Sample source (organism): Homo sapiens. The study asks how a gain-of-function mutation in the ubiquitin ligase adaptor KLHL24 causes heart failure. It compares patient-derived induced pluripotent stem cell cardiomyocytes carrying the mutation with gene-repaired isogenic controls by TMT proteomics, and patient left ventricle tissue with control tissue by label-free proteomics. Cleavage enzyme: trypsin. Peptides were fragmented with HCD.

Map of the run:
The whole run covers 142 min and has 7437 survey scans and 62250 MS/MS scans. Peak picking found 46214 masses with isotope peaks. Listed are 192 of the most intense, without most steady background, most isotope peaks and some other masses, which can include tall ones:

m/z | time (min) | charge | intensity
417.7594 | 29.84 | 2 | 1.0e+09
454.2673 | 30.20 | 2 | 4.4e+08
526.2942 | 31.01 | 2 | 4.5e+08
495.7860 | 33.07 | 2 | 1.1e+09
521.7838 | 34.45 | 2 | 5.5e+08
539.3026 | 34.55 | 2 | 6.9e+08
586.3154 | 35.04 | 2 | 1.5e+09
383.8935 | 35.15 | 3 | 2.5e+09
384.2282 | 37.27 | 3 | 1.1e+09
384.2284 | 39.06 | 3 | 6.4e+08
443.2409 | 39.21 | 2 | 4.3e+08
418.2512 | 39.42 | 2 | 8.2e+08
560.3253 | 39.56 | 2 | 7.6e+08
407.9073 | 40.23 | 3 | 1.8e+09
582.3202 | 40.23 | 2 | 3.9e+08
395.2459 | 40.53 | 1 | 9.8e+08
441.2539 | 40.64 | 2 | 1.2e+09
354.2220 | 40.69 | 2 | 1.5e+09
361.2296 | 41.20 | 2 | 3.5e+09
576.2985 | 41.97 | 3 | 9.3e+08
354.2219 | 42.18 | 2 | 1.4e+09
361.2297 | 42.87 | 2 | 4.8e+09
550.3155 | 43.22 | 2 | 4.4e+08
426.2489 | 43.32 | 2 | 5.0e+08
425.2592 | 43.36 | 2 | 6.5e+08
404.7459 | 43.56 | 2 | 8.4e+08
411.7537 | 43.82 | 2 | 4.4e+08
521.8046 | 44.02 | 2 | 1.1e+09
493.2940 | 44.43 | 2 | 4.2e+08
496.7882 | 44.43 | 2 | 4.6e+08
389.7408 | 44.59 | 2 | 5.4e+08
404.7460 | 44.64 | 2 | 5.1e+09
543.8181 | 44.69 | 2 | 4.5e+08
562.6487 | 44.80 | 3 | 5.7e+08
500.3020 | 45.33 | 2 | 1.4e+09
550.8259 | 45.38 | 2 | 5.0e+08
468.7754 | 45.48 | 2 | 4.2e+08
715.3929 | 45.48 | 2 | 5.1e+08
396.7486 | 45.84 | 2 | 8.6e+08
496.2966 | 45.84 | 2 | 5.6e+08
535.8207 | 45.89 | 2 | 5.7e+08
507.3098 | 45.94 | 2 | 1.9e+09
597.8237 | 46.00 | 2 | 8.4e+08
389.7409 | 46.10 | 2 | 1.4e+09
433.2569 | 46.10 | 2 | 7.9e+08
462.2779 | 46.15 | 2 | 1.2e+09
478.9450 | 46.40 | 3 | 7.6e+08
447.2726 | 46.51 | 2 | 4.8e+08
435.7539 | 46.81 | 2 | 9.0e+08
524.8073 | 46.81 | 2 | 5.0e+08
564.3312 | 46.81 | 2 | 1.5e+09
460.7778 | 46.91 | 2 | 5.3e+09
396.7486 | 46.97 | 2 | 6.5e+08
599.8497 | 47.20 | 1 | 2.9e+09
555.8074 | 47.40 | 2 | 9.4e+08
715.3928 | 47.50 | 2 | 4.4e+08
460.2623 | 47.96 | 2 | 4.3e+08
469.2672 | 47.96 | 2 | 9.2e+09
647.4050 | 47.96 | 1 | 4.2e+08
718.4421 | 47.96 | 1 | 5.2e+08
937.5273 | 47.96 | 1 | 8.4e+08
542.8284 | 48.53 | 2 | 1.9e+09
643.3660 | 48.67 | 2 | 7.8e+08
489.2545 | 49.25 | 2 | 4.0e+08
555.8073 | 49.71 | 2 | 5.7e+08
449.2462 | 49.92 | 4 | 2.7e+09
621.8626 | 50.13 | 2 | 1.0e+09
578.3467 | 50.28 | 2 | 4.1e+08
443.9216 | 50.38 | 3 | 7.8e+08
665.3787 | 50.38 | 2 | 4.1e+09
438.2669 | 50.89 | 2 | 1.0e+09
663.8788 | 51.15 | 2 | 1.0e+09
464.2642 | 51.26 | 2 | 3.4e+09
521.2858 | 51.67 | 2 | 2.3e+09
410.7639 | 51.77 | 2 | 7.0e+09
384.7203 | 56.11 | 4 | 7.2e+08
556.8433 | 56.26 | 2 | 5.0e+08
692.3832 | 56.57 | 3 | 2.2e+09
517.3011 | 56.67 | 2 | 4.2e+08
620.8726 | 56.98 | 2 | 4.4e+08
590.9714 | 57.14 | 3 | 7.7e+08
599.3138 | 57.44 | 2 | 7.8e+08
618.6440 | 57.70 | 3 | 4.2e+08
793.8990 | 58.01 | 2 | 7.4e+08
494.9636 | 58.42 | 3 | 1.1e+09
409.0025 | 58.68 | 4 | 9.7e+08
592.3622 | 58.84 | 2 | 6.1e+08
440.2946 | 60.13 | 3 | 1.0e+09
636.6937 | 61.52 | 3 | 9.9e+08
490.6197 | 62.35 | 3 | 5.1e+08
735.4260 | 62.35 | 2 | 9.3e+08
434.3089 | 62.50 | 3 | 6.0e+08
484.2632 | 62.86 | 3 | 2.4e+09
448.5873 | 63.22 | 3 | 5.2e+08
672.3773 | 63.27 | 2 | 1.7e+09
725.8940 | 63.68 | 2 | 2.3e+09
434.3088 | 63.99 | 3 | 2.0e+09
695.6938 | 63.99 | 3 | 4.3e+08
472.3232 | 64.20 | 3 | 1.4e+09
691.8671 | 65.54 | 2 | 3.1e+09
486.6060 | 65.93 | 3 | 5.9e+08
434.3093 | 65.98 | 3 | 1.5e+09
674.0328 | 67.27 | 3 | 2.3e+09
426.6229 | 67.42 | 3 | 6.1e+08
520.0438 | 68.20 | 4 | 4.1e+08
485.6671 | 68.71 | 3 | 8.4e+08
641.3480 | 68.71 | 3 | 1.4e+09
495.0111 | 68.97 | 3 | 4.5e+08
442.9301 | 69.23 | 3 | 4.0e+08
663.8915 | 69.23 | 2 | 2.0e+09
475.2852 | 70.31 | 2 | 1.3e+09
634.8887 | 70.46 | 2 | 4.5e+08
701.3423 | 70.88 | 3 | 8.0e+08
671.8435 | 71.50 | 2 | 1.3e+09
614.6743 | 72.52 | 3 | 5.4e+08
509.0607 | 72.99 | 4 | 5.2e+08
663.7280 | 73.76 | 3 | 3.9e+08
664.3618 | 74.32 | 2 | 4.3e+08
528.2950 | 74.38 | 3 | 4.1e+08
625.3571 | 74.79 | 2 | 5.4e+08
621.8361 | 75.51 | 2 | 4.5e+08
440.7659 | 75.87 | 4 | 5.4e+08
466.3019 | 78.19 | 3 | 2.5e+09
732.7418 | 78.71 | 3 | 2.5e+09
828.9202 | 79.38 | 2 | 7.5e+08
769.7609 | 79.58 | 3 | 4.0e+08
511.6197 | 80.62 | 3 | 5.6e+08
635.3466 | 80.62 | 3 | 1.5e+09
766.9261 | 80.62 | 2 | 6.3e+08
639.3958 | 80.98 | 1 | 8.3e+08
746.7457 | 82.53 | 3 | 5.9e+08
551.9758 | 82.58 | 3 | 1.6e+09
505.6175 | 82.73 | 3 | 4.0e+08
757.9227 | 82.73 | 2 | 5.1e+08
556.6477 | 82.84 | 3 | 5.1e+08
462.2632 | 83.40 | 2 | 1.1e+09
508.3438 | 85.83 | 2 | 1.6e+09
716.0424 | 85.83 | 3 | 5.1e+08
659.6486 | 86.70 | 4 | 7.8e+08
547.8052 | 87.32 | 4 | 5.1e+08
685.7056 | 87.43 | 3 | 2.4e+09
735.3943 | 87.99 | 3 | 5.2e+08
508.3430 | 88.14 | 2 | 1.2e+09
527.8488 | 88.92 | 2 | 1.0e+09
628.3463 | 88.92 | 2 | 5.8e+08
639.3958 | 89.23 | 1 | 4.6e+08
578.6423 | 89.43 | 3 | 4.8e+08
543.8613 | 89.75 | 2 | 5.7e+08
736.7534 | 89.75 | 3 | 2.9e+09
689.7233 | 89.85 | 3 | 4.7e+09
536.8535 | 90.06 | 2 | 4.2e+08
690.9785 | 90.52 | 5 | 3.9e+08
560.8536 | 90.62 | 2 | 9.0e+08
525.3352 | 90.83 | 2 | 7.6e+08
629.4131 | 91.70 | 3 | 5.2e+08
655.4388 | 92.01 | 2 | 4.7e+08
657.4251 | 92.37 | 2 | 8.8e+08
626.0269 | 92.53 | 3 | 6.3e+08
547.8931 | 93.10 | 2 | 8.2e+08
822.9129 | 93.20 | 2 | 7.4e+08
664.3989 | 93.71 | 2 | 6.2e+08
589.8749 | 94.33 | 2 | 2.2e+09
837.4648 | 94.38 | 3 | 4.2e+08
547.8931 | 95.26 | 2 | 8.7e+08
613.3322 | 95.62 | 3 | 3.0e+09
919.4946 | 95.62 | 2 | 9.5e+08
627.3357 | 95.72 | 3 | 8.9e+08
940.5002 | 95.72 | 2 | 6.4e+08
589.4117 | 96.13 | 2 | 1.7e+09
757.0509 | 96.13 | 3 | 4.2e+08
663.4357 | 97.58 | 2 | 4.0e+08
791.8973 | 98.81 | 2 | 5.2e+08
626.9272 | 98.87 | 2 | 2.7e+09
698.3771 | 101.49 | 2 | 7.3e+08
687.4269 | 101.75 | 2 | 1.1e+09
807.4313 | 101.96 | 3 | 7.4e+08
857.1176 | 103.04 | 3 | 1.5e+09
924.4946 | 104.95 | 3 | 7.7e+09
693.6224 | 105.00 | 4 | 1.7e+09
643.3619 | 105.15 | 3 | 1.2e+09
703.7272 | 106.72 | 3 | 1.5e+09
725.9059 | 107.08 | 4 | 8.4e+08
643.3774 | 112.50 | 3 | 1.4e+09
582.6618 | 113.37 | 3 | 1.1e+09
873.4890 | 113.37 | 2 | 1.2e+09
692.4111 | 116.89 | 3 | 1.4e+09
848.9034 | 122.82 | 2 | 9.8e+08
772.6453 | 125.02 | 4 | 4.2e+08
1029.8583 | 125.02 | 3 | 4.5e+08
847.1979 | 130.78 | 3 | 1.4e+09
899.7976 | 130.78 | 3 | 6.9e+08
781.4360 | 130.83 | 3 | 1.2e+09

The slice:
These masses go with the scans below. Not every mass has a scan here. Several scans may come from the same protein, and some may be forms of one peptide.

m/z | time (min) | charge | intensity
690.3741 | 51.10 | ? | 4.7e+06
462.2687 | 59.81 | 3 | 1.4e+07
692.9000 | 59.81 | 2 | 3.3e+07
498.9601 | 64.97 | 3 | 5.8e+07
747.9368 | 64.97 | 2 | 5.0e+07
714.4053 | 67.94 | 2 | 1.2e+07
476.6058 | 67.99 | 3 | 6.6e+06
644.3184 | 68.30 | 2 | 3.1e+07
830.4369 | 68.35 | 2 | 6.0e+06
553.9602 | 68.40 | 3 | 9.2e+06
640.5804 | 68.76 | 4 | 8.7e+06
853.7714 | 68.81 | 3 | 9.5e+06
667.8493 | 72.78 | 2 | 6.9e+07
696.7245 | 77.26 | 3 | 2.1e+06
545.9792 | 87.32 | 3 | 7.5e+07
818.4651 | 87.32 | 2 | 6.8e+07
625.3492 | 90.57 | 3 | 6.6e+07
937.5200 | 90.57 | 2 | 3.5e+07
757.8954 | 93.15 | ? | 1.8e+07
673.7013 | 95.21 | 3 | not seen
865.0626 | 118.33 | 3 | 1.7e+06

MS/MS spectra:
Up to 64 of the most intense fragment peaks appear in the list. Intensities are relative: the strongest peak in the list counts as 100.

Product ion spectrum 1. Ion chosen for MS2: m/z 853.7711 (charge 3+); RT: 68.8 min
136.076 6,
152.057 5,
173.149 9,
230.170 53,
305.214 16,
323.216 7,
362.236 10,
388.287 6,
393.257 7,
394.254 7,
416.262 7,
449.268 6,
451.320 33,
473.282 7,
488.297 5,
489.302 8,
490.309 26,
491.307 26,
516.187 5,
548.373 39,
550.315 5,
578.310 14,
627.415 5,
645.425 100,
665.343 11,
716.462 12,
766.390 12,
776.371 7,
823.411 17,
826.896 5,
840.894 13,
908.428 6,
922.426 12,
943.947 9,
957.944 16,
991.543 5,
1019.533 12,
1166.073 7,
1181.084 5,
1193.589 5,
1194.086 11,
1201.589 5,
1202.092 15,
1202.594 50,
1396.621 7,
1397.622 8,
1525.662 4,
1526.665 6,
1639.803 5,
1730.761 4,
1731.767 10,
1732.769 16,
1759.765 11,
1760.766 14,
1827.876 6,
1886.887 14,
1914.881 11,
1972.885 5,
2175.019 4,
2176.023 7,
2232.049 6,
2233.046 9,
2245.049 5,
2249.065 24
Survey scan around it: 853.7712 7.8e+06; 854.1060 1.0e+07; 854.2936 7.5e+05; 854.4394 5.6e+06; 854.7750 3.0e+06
Best match: [TMTpro]-GSESTGPVTC[Carbamidomethyl]RDEYAPPK[TMTpro] (firm)
What each peak is: imm. Y (136.076) | intact tag (305.214) | y3²⁺ (323.216) | b1 (362.236) | b2 (449.268) | y1 (451.320) | y2 (548.373) | a3 (550.315) | b3 (578.310) | y3-H2O (627.415) | y3 (645.425) | b4 (665.343) | y4 (716.462) | b5 (766.390) | b12²⁺ (776.371) | b6 (823.411) | b13²⁺ (840.894) | b14²⁺ (922.426) | b15²⁺ (957.944) | y6-NH3 (991.543) | b8 (1019.533) | a15 (1886.887) | b15 (1914.881)

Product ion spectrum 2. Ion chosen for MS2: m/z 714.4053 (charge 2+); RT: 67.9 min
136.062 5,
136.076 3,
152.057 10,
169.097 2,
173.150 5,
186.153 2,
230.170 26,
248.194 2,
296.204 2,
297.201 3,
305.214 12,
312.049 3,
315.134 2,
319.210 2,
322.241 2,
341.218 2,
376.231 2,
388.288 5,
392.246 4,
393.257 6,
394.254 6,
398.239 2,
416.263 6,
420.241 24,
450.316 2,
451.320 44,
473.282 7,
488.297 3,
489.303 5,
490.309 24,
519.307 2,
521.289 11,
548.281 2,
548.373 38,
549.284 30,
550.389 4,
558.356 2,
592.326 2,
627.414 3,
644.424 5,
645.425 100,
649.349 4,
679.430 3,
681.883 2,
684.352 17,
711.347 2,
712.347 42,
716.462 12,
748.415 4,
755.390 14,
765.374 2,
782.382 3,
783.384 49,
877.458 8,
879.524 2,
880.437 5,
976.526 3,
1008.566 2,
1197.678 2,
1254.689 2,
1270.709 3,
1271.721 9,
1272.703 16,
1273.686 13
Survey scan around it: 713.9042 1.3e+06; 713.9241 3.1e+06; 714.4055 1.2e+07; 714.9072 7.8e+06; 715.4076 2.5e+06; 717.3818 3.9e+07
Relative to scan 1, this peptide measures about 1131.50 Da lighter. Recurring here: that scan's y1, y2, y3 and y4. Shifted by that mass: scan 1's b15 to 783.384 (b4 here).
Best match: [TMTpro]-DEYAPPK[TMTpro] (firm)
What each peak is: imm. Y (136.076) | internal AP (169.097) | intact tag (305.214) | a1 (392.246) | b1 (420.241) | y1 (451.320) | a2 (521.289) | y2 (548.373) | b2 (549.284) | y3-H2O (627.414) | y3 (645.425) | a3 (684.352) | b3 (712.347) | y4 (716.462) | a4 (755.390) | b4-H2O (765.374) | b4 (783.384) | y5 (879.524) | b5 (880.437) | y6 (1008.566)
Further peaks fit a co-eluting peptide: [TMTpro]-SEAGVEVK[TMTpro], 2+, precursor 713.92. Ions: y2 (550.389) | b3 (592.326) | b4 (649.349) | y3 (679.430) | b5 (748.415) | b6 (877.458) | b7 (976.526)

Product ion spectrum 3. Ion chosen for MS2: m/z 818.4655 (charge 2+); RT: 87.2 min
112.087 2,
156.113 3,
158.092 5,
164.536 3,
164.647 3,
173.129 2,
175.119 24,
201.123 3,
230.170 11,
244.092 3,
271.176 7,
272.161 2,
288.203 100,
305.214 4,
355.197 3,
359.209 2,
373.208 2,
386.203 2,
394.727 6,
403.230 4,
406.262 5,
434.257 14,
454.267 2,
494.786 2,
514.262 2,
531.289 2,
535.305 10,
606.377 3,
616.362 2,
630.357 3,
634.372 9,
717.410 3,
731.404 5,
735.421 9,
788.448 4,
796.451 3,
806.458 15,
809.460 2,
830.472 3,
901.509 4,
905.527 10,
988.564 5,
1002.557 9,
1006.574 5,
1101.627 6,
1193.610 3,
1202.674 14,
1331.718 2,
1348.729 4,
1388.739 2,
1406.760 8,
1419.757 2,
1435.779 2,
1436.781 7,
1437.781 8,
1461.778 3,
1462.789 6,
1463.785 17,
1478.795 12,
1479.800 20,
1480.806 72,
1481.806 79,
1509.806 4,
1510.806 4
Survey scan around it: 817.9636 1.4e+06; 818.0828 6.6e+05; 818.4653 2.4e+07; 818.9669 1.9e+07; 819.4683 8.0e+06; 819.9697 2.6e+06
Best match: [TMTpro]-ETVTAVTVQDLR (firm)
What each peak is: imm. R-NH3 (112.087) | y1-NH3 (158.092) | internal TV-CO (173.129) | y1 (175.119) | internal TV (201.123) | internal QD (244.092) | y2-NH3 (271.176) | internal VTA (272.161) | y2 (288.203) | intact tag (305.214) | internal TVTA (373.208) | y3-NH3 (386.203) | y3 (403.230) | a1 (406.262) | b1 (434.257) | y4-NH3 (514.262) | y4 (531.289) | b2 (535.305) | a3 (606.377) | b3-H2O (616.362) | y5 (630.357) | b3 (634.372) | b4-H2O (717.410) | y6 (731.404) | b4 (735.421) | b5-H2O (788.448) | b5 (806.458) | precursor-H2O²⁺ (809.460) | y7 (830.472) | y8 (901.509) | b6 (905.527) | b7-H2O (988.564) | y9 (1002.557) | b7 (1006.574) | y10 (1101.627) | y11 (1202.674) | b10 (1348.729)

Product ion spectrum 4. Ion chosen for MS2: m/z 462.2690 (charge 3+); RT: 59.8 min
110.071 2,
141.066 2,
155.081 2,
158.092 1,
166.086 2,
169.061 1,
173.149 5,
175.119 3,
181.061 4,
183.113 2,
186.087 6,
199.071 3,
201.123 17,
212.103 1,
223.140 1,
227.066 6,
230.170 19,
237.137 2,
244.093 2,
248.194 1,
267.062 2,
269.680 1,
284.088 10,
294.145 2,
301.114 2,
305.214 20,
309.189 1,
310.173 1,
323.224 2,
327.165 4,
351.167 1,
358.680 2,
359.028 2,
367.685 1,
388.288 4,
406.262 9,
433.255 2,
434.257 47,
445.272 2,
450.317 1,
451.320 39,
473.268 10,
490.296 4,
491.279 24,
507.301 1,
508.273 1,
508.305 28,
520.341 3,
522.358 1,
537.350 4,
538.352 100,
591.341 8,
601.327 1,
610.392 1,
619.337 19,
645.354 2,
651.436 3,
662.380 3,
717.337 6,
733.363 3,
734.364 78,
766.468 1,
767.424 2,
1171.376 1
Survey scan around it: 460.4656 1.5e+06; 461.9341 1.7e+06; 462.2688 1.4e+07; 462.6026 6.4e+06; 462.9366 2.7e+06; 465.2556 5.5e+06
Best match: [TMTpro]-EGQDISK[TMTpro] (firm)
What each peak is: internal GQ-CO (158.092) | internal IS-H2O (183.113) | internal GQ (186.087) | internal IS (201.123) | internal QD (244.093) | y2²⁺ (269.680) | internal GQD (301.114) | intact tag (305.214) | a1 (406.262) | b1 (434.257) | y1 (451.320) | b2-H2O (473.268) | b2 (491.279) | y2-H2O (520.341) | y2 (538.352) | a3 (591.341) | b3-H2O (601.327) | b3 (619.337) | y3 (651.436) | b4-NH3 (717.337) | b4 (734.364) | y4 (766.468)

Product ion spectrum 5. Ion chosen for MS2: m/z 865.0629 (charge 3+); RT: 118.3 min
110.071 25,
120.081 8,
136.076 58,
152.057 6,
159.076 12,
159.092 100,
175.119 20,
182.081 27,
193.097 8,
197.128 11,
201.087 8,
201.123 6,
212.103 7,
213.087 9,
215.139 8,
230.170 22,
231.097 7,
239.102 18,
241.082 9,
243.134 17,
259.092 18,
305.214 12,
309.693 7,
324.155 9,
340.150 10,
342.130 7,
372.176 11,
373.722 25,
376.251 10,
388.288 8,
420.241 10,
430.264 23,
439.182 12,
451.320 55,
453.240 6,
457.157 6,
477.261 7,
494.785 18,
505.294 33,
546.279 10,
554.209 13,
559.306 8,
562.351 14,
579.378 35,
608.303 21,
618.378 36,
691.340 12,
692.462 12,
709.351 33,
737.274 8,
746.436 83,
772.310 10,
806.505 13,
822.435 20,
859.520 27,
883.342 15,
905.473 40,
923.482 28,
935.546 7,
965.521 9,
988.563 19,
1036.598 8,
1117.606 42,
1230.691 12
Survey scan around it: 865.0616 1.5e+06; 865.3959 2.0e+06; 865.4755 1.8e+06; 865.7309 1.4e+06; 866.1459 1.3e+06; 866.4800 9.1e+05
Best match: [TMTpro]-DGMTLTWYPPEDDGGSQVTGY (good)
What each peak is: imm. Y (136.076) | imm. W (159.092) | y1 (182.081) | y2 (239.102) | intact tag (305.214) | internal PPE (324.155) | y3 (340.150) | internal PED (342.130) | b1 (420.241) | internal PPED (439.182) | internal PEDD (457.157) | b2 (477.261) | internal PPEDD (554.209) | b3 (608.303) | b4-H2O (691.340) | b4 (709.351) | b5 (822.435) | b6-H2O (905.473) | b6 (923.482)

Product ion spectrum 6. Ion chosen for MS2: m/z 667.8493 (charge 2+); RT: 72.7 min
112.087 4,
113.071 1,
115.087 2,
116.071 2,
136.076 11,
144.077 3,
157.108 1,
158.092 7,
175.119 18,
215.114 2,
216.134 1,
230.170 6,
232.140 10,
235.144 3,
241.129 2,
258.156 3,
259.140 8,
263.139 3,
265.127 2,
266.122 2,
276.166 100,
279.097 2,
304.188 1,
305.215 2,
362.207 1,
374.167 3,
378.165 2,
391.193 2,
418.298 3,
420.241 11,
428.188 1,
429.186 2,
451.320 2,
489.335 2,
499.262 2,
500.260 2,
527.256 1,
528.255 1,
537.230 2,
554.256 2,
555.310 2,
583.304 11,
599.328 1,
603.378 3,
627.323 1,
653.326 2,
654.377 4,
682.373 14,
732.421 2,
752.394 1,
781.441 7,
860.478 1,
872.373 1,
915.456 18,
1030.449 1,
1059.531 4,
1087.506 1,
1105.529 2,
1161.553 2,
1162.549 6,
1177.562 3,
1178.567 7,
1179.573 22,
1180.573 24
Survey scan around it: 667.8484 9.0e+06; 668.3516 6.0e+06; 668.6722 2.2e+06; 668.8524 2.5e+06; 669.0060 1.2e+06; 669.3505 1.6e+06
Best match: [TMTpro]-DYVVYDTR (firm)
What each peak is: imm. R-NH3 (112.087) | imm. Y (136.076) | y1-H2O (157.108) | y1-NH3 (158.092) | y1 (175.119) | internal YV-CO (235.144) | y2-H2O (258.156) | y2-NH3 (259.140) | internal YV (263.139) | y2 (276.166) | internal YD (279.097) | intact tag (305.215) | internal YVV (362.207) | y3-NH3 (374.167) | internal VYD (378.165) | y3 (391.193) | b1 (420.241) | y4-NH3 (537.230) | y4 (554.256) | a2 (555.310) | b2 (583.304) | y5 (653.326) | a3 (654.377) | b3 (682.373) | y6 (752.394) | b4 (781.441) | y7 (915.456) | b6 (1059.531)

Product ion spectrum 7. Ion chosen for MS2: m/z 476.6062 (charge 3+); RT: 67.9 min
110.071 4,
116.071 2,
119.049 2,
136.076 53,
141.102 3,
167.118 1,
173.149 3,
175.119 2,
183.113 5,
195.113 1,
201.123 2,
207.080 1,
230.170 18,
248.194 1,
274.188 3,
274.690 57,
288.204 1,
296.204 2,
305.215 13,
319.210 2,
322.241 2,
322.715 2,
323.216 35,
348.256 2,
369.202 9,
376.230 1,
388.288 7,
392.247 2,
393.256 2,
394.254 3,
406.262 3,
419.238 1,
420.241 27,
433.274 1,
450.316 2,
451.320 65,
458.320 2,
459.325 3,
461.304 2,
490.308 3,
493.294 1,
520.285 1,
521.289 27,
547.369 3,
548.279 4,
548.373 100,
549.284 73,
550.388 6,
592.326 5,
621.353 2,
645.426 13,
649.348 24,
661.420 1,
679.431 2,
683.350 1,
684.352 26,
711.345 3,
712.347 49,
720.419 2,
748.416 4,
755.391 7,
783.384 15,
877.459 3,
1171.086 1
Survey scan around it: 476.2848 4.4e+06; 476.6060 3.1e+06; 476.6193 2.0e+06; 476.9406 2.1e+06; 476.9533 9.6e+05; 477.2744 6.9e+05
The same neutral mass as scan 2, in a different charge state and at about the same time. Recurring here: that scan's b1, b2, b3, b4, y1, y2 and y3.
Best match: [TMTpro]-DEYAPPK[TMTpro] (good)
What each peak is: imm. Y (136.076) | internal PP-CO (167.118) | internal PP (195.113) | y2²⁺ (274.690) | intact tag (305.215) | y3²⁺ (323.216) | a1 (392.247) | b1 (420.241) | y1 (451.320) | a2 (521.289) | y2 (548.373) | b2 (549.284) | y3 (645.426) | a3 (684.352) | b3 (712.347) | a4 (755.391) | b4 (783.384)
Further peaks fit a co-eluting peptide: [TMTpro]-SEAGVEVK[TMTpro], 3+, precursor 476.28. Ions: y2 (550.388) | b3 (592.326) | b4 (649.348) | y3 (679.431) | b5 (748.416) | b6 (877.459)

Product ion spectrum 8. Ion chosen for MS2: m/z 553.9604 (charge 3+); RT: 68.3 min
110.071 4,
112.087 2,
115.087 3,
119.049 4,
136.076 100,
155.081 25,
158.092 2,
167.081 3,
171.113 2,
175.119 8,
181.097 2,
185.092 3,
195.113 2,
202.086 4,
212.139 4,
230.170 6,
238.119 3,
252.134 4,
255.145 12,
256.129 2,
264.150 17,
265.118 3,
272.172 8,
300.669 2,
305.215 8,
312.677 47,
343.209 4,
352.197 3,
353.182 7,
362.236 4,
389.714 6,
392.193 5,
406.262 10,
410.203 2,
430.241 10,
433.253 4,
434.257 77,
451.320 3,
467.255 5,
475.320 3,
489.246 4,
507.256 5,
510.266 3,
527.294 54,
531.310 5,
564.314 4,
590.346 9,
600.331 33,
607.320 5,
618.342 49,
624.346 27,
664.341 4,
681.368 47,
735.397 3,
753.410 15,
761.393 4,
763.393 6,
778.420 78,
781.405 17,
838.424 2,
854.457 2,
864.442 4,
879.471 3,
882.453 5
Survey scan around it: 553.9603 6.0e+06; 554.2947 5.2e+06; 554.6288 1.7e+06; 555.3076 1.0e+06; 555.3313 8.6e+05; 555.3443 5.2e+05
Best match: [TMTpro]-EPSYTPGPPSAPR (firm)
What each peak is: imm. R-NH3 (112.087) | imm. Y (136.076) | internal PG (155.081) | y1-NH3 (158.092) | internal PS-H2O (167.081) | y1 (175.119) | internal PS (185.092) | internal PP (195.113) | internal TPG-H2O (238.119) | internal PGP (252.134) | y2-NH3 (255.145) | internal TPG (256.129) | y5²⁺ (264.150) | internal YT (265.118) | y2 (272.172) | intact tag (305.215) | y6²⁺ (312.677) | y3 (343.209) | internal TPGP (353.182) | y8²⁺ (389.714) | a1 (406.262) | y4 (430.241) | b1 (434.257) | internal PGPPSA (507.256) | y5-NH3 (510.266) | y5 (527.294) | b2 (531.310) | a3 (590.346) | b3-H2O (600.331) | y6-NH3 (607.320) | b3 (618.342) | y6 (624.346) | y7-NH3 (664.341) | y7 (681.368) | a4 (753.410) | y8-NH3 (761.393) | b4-H2O (763.393) | y8 (778.420) | b4 (781.405) | a5 (854.457) | b5-H2O (864.442) | y9 (879.471) | b5 (882.453)

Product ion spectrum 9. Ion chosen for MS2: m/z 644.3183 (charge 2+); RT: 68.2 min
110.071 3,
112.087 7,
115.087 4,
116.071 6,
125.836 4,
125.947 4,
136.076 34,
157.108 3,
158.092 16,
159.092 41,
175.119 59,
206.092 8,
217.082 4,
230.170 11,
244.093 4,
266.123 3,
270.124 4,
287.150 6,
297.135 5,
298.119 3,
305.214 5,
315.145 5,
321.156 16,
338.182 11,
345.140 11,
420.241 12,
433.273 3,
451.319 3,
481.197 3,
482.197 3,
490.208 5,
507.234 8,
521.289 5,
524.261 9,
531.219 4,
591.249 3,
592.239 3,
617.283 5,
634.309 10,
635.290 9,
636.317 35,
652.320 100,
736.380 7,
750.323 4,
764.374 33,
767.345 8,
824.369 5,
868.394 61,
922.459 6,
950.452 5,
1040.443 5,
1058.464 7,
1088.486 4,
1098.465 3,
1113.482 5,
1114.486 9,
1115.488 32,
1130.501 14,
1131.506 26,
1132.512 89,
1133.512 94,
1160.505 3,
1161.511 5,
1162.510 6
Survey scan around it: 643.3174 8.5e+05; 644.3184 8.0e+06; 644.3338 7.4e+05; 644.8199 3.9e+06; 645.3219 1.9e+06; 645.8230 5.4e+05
Best match: [TMTpro]-DTDQWYR (firm)
What each peak is: imm. R-NH3 (112.087) | imm. Y (136.076) | y1-H2O (157.108) | y1-NH3 (158.092) | imm. W (159.092) | y1 (175.119) | internal TD (217.082) | internal DQ (244.093) | internal QW-CO (287.150) | intact tag (305.214) | internal QW (315.145) | y2-NH3 (321.156) | y2 (338.182) | internal TDQ (345.140) | b1 (420.241) | y3-NH3 (507.234) | b2 (521.289) | y3 (524.261) | internal TDQW (531.219) | y4-H2O (634.309) | y4-NH3 (635.290) | b3 (636.317) | y4 (652.320) | a4 (736.380) | y5-NH3 (750.323) | b4 (764.374) | y5 (767.345) | y6 (868.394) | a5 (922.459) | b5 (950.452)

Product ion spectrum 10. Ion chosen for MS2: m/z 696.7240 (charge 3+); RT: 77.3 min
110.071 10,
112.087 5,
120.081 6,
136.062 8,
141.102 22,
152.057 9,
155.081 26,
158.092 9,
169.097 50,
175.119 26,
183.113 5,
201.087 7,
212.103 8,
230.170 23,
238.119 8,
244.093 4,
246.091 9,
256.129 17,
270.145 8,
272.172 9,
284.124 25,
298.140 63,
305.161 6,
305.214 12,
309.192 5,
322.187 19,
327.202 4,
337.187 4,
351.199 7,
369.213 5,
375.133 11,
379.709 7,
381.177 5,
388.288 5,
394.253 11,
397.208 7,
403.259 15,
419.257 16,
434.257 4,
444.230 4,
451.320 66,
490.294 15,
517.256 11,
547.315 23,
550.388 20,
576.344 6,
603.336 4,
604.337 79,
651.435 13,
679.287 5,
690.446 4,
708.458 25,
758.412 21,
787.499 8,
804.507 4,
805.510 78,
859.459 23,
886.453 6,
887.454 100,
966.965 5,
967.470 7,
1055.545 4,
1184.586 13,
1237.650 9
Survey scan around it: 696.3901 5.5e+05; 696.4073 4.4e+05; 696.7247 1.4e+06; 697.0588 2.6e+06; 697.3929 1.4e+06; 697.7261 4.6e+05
Best match: [TMTpro]-NAGGPGEPAEVPGTVK[TMTpro] (firm)
What each peak is: internal PA-CO (141.102) | internal GP (155.081) | internal PA (169.097) | internal AE (201.087) | internal GGP (212.103) | internal PGT-H2O (238.119) | internal PGT (256.129) | internal PGE (284.124) | internal EPA (298.140) | intact tag (305.214) | internal PGEP (381.177) | y5-H2O²⁺ (394.253) | internal PAEV (397.208) | y5²⁺ (403.259) | b1 (419.257) | y1 (451.320) | b2 (490.294) | b3 (547.315) | y2 (550.388) | a4 (576.344) | b4 (604.337) | y3 (651.435) | y4-H2O (690.446) | y4 (708.458) | b6 (758.412) | y5-H2O (787.499) | y5 (805.510) | a7 (859.459) | b7 (887.454) | b9 (1055.545) | b10 (1184.586)

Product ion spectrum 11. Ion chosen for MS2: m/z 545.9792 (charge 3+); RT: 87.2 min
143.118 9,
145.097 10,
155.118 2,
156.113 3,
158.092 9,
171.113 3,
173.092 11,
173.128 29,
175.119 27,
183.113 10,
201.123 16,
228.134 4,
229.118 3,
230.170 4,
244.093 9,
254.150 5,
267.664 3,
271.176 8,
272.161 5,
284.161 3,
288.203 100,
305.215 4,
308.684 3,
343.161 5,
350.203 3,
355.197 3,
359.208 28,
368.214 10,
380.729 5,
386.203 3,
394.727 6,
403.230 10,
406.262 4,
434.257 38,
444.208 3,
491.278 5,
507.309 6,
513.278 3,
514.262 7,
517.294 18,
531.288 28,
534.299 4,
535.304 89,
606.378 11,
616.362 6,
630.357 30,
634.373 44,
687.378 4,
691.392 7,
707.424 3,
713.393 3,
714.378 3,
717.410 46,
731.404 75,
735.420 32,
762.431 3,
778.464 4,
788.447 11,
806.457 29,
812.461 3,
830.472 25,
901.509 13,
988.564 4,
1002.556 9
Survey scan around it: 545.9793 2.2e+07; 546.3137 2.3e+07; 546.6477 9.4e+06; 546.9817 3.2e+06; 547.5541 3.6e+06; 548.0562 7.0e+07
The same neutral mass as scan 3, in a different charge state and at about the same time. Shared peaks include scan 3's y2, y3, y4, y5, y6, y7, y8 and y9.
Best match: [TMTpro]-ETVTAVTVQDLR (firm)
What each peak is: internal AV-CO (143.118) | internal TA-CO (145.097) | y1-NH3 (158.092) | internal AV (171.113) | internal TA (173.092) | internal TV-CO (173.128) | y1 (175.119) | internal TV-H2O (183.113) | internal TV (201.123) | internal VQ (228.134) | internal DL (229.118) | internal QD (244.093) | internal VTA-H2O (254.150) | y2-NH3 (271.176) | internal VTA (272.161) | y2 (288.203) | intact tag (305.215) | internal VQD (343.161) | y3-NH3 (386.203) | y3 (403.230) | a1 (406.262) | b1 (434.257) | internal TVQD (444.208) | a2 (507.309) | y4-H2O (513.278) | y4-NH3 (514.262) | b2-H2O (517.294) | y4 (531.288) | b2 (535.304) | a3 (606.378) | b3-H2O (616.362) | y5 (630.357) | b3 (634.373) | a4 (707.424) | y6-H2O (713.393) | y6-NH3 (714.378) | b4-H2O (717.410) | y6 (731.404) | b4 (735.420) | a5 (778.464) | b5-H2O (788.447) | b5 (806.457) | y7-H2O (812.461) | y7 (830.472) | y8 (901.509) | b7-H2O (988.564) | y9 (1002.556)

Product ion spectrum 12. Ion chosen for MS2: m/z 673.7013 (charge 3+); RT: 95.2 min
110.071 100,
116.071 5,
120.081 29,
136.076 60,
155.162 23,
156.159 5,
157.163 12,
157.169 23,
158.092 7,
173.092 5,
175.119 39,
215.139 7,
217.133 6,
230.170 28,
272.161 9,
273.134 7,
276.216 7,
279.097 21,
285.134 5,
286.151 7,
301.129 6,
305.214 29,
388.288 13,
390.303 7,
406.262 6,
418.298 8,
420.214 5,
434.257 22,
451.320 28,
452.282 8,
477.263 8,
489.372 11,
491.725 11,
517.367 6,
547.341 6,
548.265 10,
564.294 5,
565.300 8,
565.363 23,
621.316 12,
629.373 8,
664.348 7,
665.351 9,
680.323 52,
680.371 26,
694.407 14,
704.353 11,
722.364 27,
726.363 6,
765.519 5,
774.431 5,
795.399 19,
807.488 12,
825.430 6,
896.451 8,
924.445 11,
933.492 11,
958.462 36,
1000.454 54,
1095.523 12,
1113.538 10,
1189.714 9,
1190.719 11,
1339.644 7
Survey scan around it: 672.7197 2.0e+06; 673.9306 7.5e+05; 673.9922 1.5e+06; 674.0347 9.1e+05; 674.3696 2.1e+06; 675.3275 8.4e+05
Best match: [TMTpro]-GDSGTYDLVLENK[TMTpro] (firm)
What each peak is: imm. Y (136.076) | intact tag (305.214) | y1 (451.320) | b2 (477.263) | b3 (564.294) | y2 (565.363) | b4 (621.316) | y3 (694.407) | b5-H2O (704.353) | b5 (722.364) | y4 (807.488) | b7 (1000.454) | b8-H2O (1095.523) | b8 (1113.538)
Further peaks fit a co-eluting peptide: [TMTpro]-EMDPFHYDYQTLR, 3+, precursor 673.66. Ions: y1 (175.119) | b2 (565.300) | b3 (680.323) | y5 (680.371) | y6 (795.399) | b5 (924.445) | y7 (958.462) | y10 (1339.644)

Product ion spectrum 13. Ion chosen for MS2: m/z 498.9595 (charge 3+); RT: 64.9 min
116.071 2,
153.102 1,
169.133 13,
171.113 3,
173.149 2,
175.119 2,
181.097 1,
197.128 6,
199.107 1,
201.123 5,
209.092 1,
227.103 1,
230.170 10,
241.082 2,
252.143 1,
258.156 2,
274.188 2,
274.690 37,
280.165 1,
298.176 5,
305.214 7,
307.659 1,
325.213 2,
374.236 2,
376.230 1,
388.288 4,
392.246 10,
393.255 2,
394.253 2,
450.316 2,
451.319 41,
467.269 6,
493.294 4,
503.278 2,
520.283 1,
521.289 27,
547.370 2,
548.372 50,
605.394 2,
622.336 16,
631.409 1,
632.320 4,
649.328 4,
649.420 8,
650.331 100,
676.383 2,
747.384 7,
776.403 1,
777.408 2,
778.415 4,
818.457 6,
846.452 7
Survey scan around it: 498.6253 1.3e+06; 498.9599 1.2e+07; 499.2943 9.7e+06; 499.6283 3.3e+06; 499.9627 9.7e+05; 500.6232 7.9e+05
Best match: [TMTpro]-SEEPVTPK[TMTpro] (firm)
What each peak is: internal PV-CO (169.133) | internal TP-CO (171.113) | internal TP-H2O (181.097) | internal PV (197.128) | internal TP (199.107) | internal VT (201.123) | internal EP-H2O (209.092) | internal EP (227.103) | y2²⁺ (274.690) | internal PVT-H2O (280.165) | internal PVT (298.176) | intact tag (305.214) | y3²⁺ (325.213) | b1 (392.246) | y1 (451.319) | b2-H2O (503.278) | b2 (521.289) | y2 (548.372) | a3 (622.336) | y3-H2O (631.409) | b3-H2O (632.320) | y3 (649.420) | b3 (650.331) | b4 (747.384) | a5 (818.457) | b5 (846.452)

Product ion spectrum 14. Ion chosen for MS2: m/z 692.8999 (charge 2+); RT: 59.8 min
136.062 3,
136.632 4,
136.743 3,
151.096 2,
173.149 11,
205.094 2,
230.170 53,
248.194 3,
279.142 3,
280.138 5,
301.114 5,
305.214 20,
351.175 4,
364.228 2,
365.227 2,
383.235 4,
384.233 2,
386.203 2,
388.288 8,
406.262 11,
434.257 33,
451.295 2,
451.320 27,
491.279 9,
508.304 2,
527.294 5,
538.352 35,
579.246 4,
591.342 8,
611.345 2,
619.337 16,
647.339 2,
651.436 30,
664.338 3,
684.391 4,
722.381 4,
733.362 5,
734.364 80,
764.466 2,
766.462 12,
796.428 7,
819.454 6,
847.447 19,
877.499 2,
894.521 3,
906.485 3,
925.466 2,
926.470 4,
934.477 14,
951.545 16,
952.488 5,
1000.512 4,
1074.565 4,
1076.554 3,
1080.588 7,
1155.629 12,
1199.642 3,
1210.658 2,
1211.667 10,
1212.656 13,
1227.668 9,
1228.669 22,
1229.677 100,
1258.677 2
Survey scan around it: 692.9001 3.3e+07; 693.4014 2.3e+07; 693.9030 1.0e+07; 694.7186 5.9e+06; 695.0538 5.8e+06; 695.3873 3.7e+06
The same neutral mass as scan 4, at another charge and at about the same time. Recurring here: scan 4's b1, b2, b3, b4, y1, y2, y3 and y4.
Best match: [TMTpro]-EGQDISK[TMTpro] (firm)
What each peak is: internal GQD (301.114) | intact tag (305.214) | a1 (406.262) | b1 (434.257) | y1 (451.320) | b2 (491.279) | y2 (538.352) | a3 (591.342) | b3 (619.337) | y3 (651.436) | precursor-NH3²⁺ (684.391) | b4 (734.364) | y4 (766.462) | a5 (819.454) | b5 (847.447) | y5-NH3 (877.499) | y5 (894.521) | a6 (906.485) | b6 (934.477) | y6 (951.545)

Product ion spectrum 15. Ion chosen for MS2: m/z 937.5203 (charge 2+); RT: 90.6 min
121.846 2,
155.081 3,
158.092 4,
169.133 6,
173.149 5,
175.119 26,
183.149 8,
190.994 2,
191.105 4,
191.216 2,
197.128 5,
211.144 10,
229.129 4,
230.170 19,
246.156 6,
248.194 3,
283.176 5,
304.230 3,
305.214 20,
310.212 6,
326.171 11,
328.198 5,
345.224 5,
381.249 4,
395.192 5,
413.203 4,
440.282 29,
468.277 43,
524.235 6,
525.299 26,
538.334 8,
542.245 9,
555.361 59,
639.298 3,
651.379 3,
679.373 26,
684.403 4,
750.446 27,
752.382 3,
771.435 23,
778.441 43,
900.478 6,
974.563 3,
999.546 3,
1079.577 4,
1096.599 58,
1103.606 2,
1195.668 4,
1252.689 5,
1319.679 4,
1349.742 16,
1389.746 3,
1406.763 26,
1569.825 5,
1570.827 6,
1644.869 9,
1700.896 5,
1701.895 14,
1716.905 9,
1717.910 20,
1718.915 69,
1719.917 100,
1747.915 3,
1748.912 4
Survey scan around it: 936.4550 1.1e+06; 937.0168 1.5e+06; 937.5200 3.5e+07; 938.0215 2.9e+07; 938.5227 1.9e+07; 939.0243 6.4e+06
Best match: [TMTpro]-YGPGVPVESEPIVAR (firm)
What each peak is: internal GP (155.081) | y1-NH3 (158.092) | internal VP-CO (169.133) | y1 (175.119) | internal PI-CO (183.149) | internal VP (197.128) | internal PI (211.144) | y2-NH3 (229.129) | y2 (246.156) | intact tag (305.214) | internal PIV (310.212) | internal PVE (326.171) | y3-NH3 (328.198) | y3 (345.224) | internal PIVA (381.249) | internal PVES (413.203) | a1 (440.282) | b1 (468.277) | b2 (525.299) | y5-NH3 (538.334) | internal PVESE (542.245) | y5 (555.361) | internal PVESEP (639.298) | a4 (651.379) | b4 (679.373) | y6 (684.403) | a5 (750.446) | y7 (771.435) | b5 (778.441) | y8 (900.478) | b7 (974.563) | y9 (999.546) | y10-NH3 (1079.577) | y10 (1096.599) | b8 (1103.606) | y11 (1195.668) | y12 (1252.689) | b10 (1319.679) | y13 (1349.742) | y14-NH3 (1389.746) | y14 (1406.763)

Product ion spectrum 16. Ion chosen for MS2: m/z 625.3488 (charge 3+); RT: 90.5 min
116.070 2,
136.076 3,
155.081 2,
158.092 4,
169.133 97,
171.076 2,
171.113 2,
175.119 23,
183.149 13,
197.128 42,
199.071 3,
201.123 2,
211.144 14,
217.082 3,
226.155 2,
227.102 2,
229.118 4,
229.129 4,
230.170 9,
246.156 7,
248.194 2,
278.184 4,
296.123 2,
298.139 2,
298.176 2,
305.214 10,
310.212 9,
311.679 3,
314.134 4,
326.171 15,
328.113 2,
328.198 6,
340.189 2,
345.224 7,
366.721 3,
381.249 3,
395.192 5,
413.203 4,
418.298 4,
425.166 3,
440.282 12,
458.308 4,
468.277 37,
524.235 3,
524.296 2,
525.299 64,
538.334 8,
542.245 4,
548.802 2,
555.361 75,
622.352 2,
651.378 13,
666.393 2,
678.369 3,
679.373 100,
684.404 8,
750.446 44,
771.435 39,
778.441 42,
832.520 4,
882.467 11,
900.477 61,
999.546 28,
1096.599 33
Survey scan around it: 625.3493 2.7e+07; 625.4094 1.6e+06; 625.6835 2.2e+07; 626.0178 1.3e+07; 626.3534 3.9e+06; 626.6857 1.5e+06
Same neutral mass as scan 15, at another charge and at about the same time. Shared peaks include that scan's y2, y3, y5, y6, y7, y8, y9 and y10.
Best match: [TMTpro]-YGPGVPVESEPIVAR (firm)
What each peak is: imm. Y (136.076) | internal GP (155.081) | y1-NH3 (158.092) | internal VP-CO (169.133) | internal VA (171.113) | y1 (175.119) | internal PI-CO (183.149) | internal VP (197.128) | internal ES-H2O (199.071) | internal VE-CO (201.123) | internal PI (211.144) | internal ES (217.082) | internal EP (227.102) | internal VE (229.118) | y2-NH3 (229.129) | y2 (246.156) | y5²⁺ (278.184) | internal SEP-H2O (296.123) | intact tag (305.214) | internal PIV (310.212) | internal SEP (314.134) | internal PVE (326.171) | y3-NH3 (328.198) | internal EPI (340.189) | y3 (345.224) | internal PIVA (381.249) | internal PVES (413.203) | a1 (440.282) | y4 (458.308) | b1 (468.277) | b2 (525.299) | y5-NH3 (538.334) | internal PVESE (542.245) | y10²⁺ (548.802) | y5 (555.361) | b3 (622.352) | a4 (651.378) | y6-H2O (666.393) | b4 (679.373) | y6 (684.404) | a5 (750.446) | y7 (771.435) | b5 (778.441) | y8-H2O (882.467) | y8 (900.477) | y9 (999.546) | y10 (1096.599)

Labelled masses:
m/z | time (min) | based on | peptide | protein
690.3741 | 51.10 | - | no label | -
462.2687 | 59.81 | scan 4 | [TMTpro]-EGQDISK[TMTpro] | TTN
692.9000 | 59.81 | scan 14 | [TMTpro]-EGQDISK[TMTpro] | TTN
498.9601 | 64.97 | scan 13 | [TMTpro]-SEEPVTPK[TMTpro] | TTN
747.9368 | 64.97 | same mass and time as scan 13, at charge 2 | [TMTpro]-SEEPVTPK[TMTpro] | TTN
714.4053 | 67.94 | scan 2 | [TMTpro]-DEYAPPK[TMTpro] | TTN
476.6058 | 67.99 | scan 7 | [TMTpro]-DEYAPPK[TMTpro] | TTN
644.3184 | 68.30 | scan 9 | [TMTpro]-DTDQWYR | TTN
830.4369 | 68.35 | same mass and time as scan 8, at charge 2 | [TMTpro]-EPSYTPGPPSAPR | TTN
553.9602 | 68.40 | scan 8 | [TMTpro]-EPSYTPGPPSAPR | TTN
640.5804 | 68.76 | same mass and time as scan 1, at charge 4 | [TMTpro]-GSESTGPVTC[Carbamidomethyl]RDEYAPPK[TMTpro] | TTN
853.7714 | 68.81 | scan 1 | [TMTpro]-GSESTGPVTC[Carbamidomethyl]RDEYAPPK[TMTpro] | TTN
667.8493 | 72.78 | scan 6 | [TMTpro]-DYVVYDTR | TTN
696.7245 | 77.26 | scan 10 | [TMTpro]-NAGGPGEPAEVPGTVK[TMTpro] | TTN
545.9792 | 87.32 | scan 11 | [TMTpro]-ETVTAVTVQDLR | TTN
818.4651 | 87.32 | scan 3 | [TMTpro]-ETVTAVTVQDLR | TTN
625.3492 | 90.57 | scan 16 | [TMTpro]-YGPGVPVESEPIVAR | TTN
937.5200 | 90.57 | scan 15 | [TMTpro]-YGPGVPVESEPIVAR | TTN
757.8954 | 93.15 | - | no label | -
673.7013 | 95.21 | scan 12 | [TMTpro]-GDSGTYDLVLENK[TMTpro] | TTN
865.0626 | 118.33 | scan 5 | [TMTpro]-DGMTLTWYPPEDDGGSQVTGY | TTN

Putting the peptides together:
- Scans 1, 2, 3, 4, 5, 6, 7, 8, 9, 10, 11, 12, 13, 14, 15 and 16: 12 peptides of Titin (TTN, Q8WZ42). These scans cover residues 29955-29972, 30147-30161, 30219-30226, 30264-30276, 30311-30317, 30649-30660, 30873-30893, 31038-31053, 31100-31106, 31127-31139 and 31243-31250 of its 34350 residues.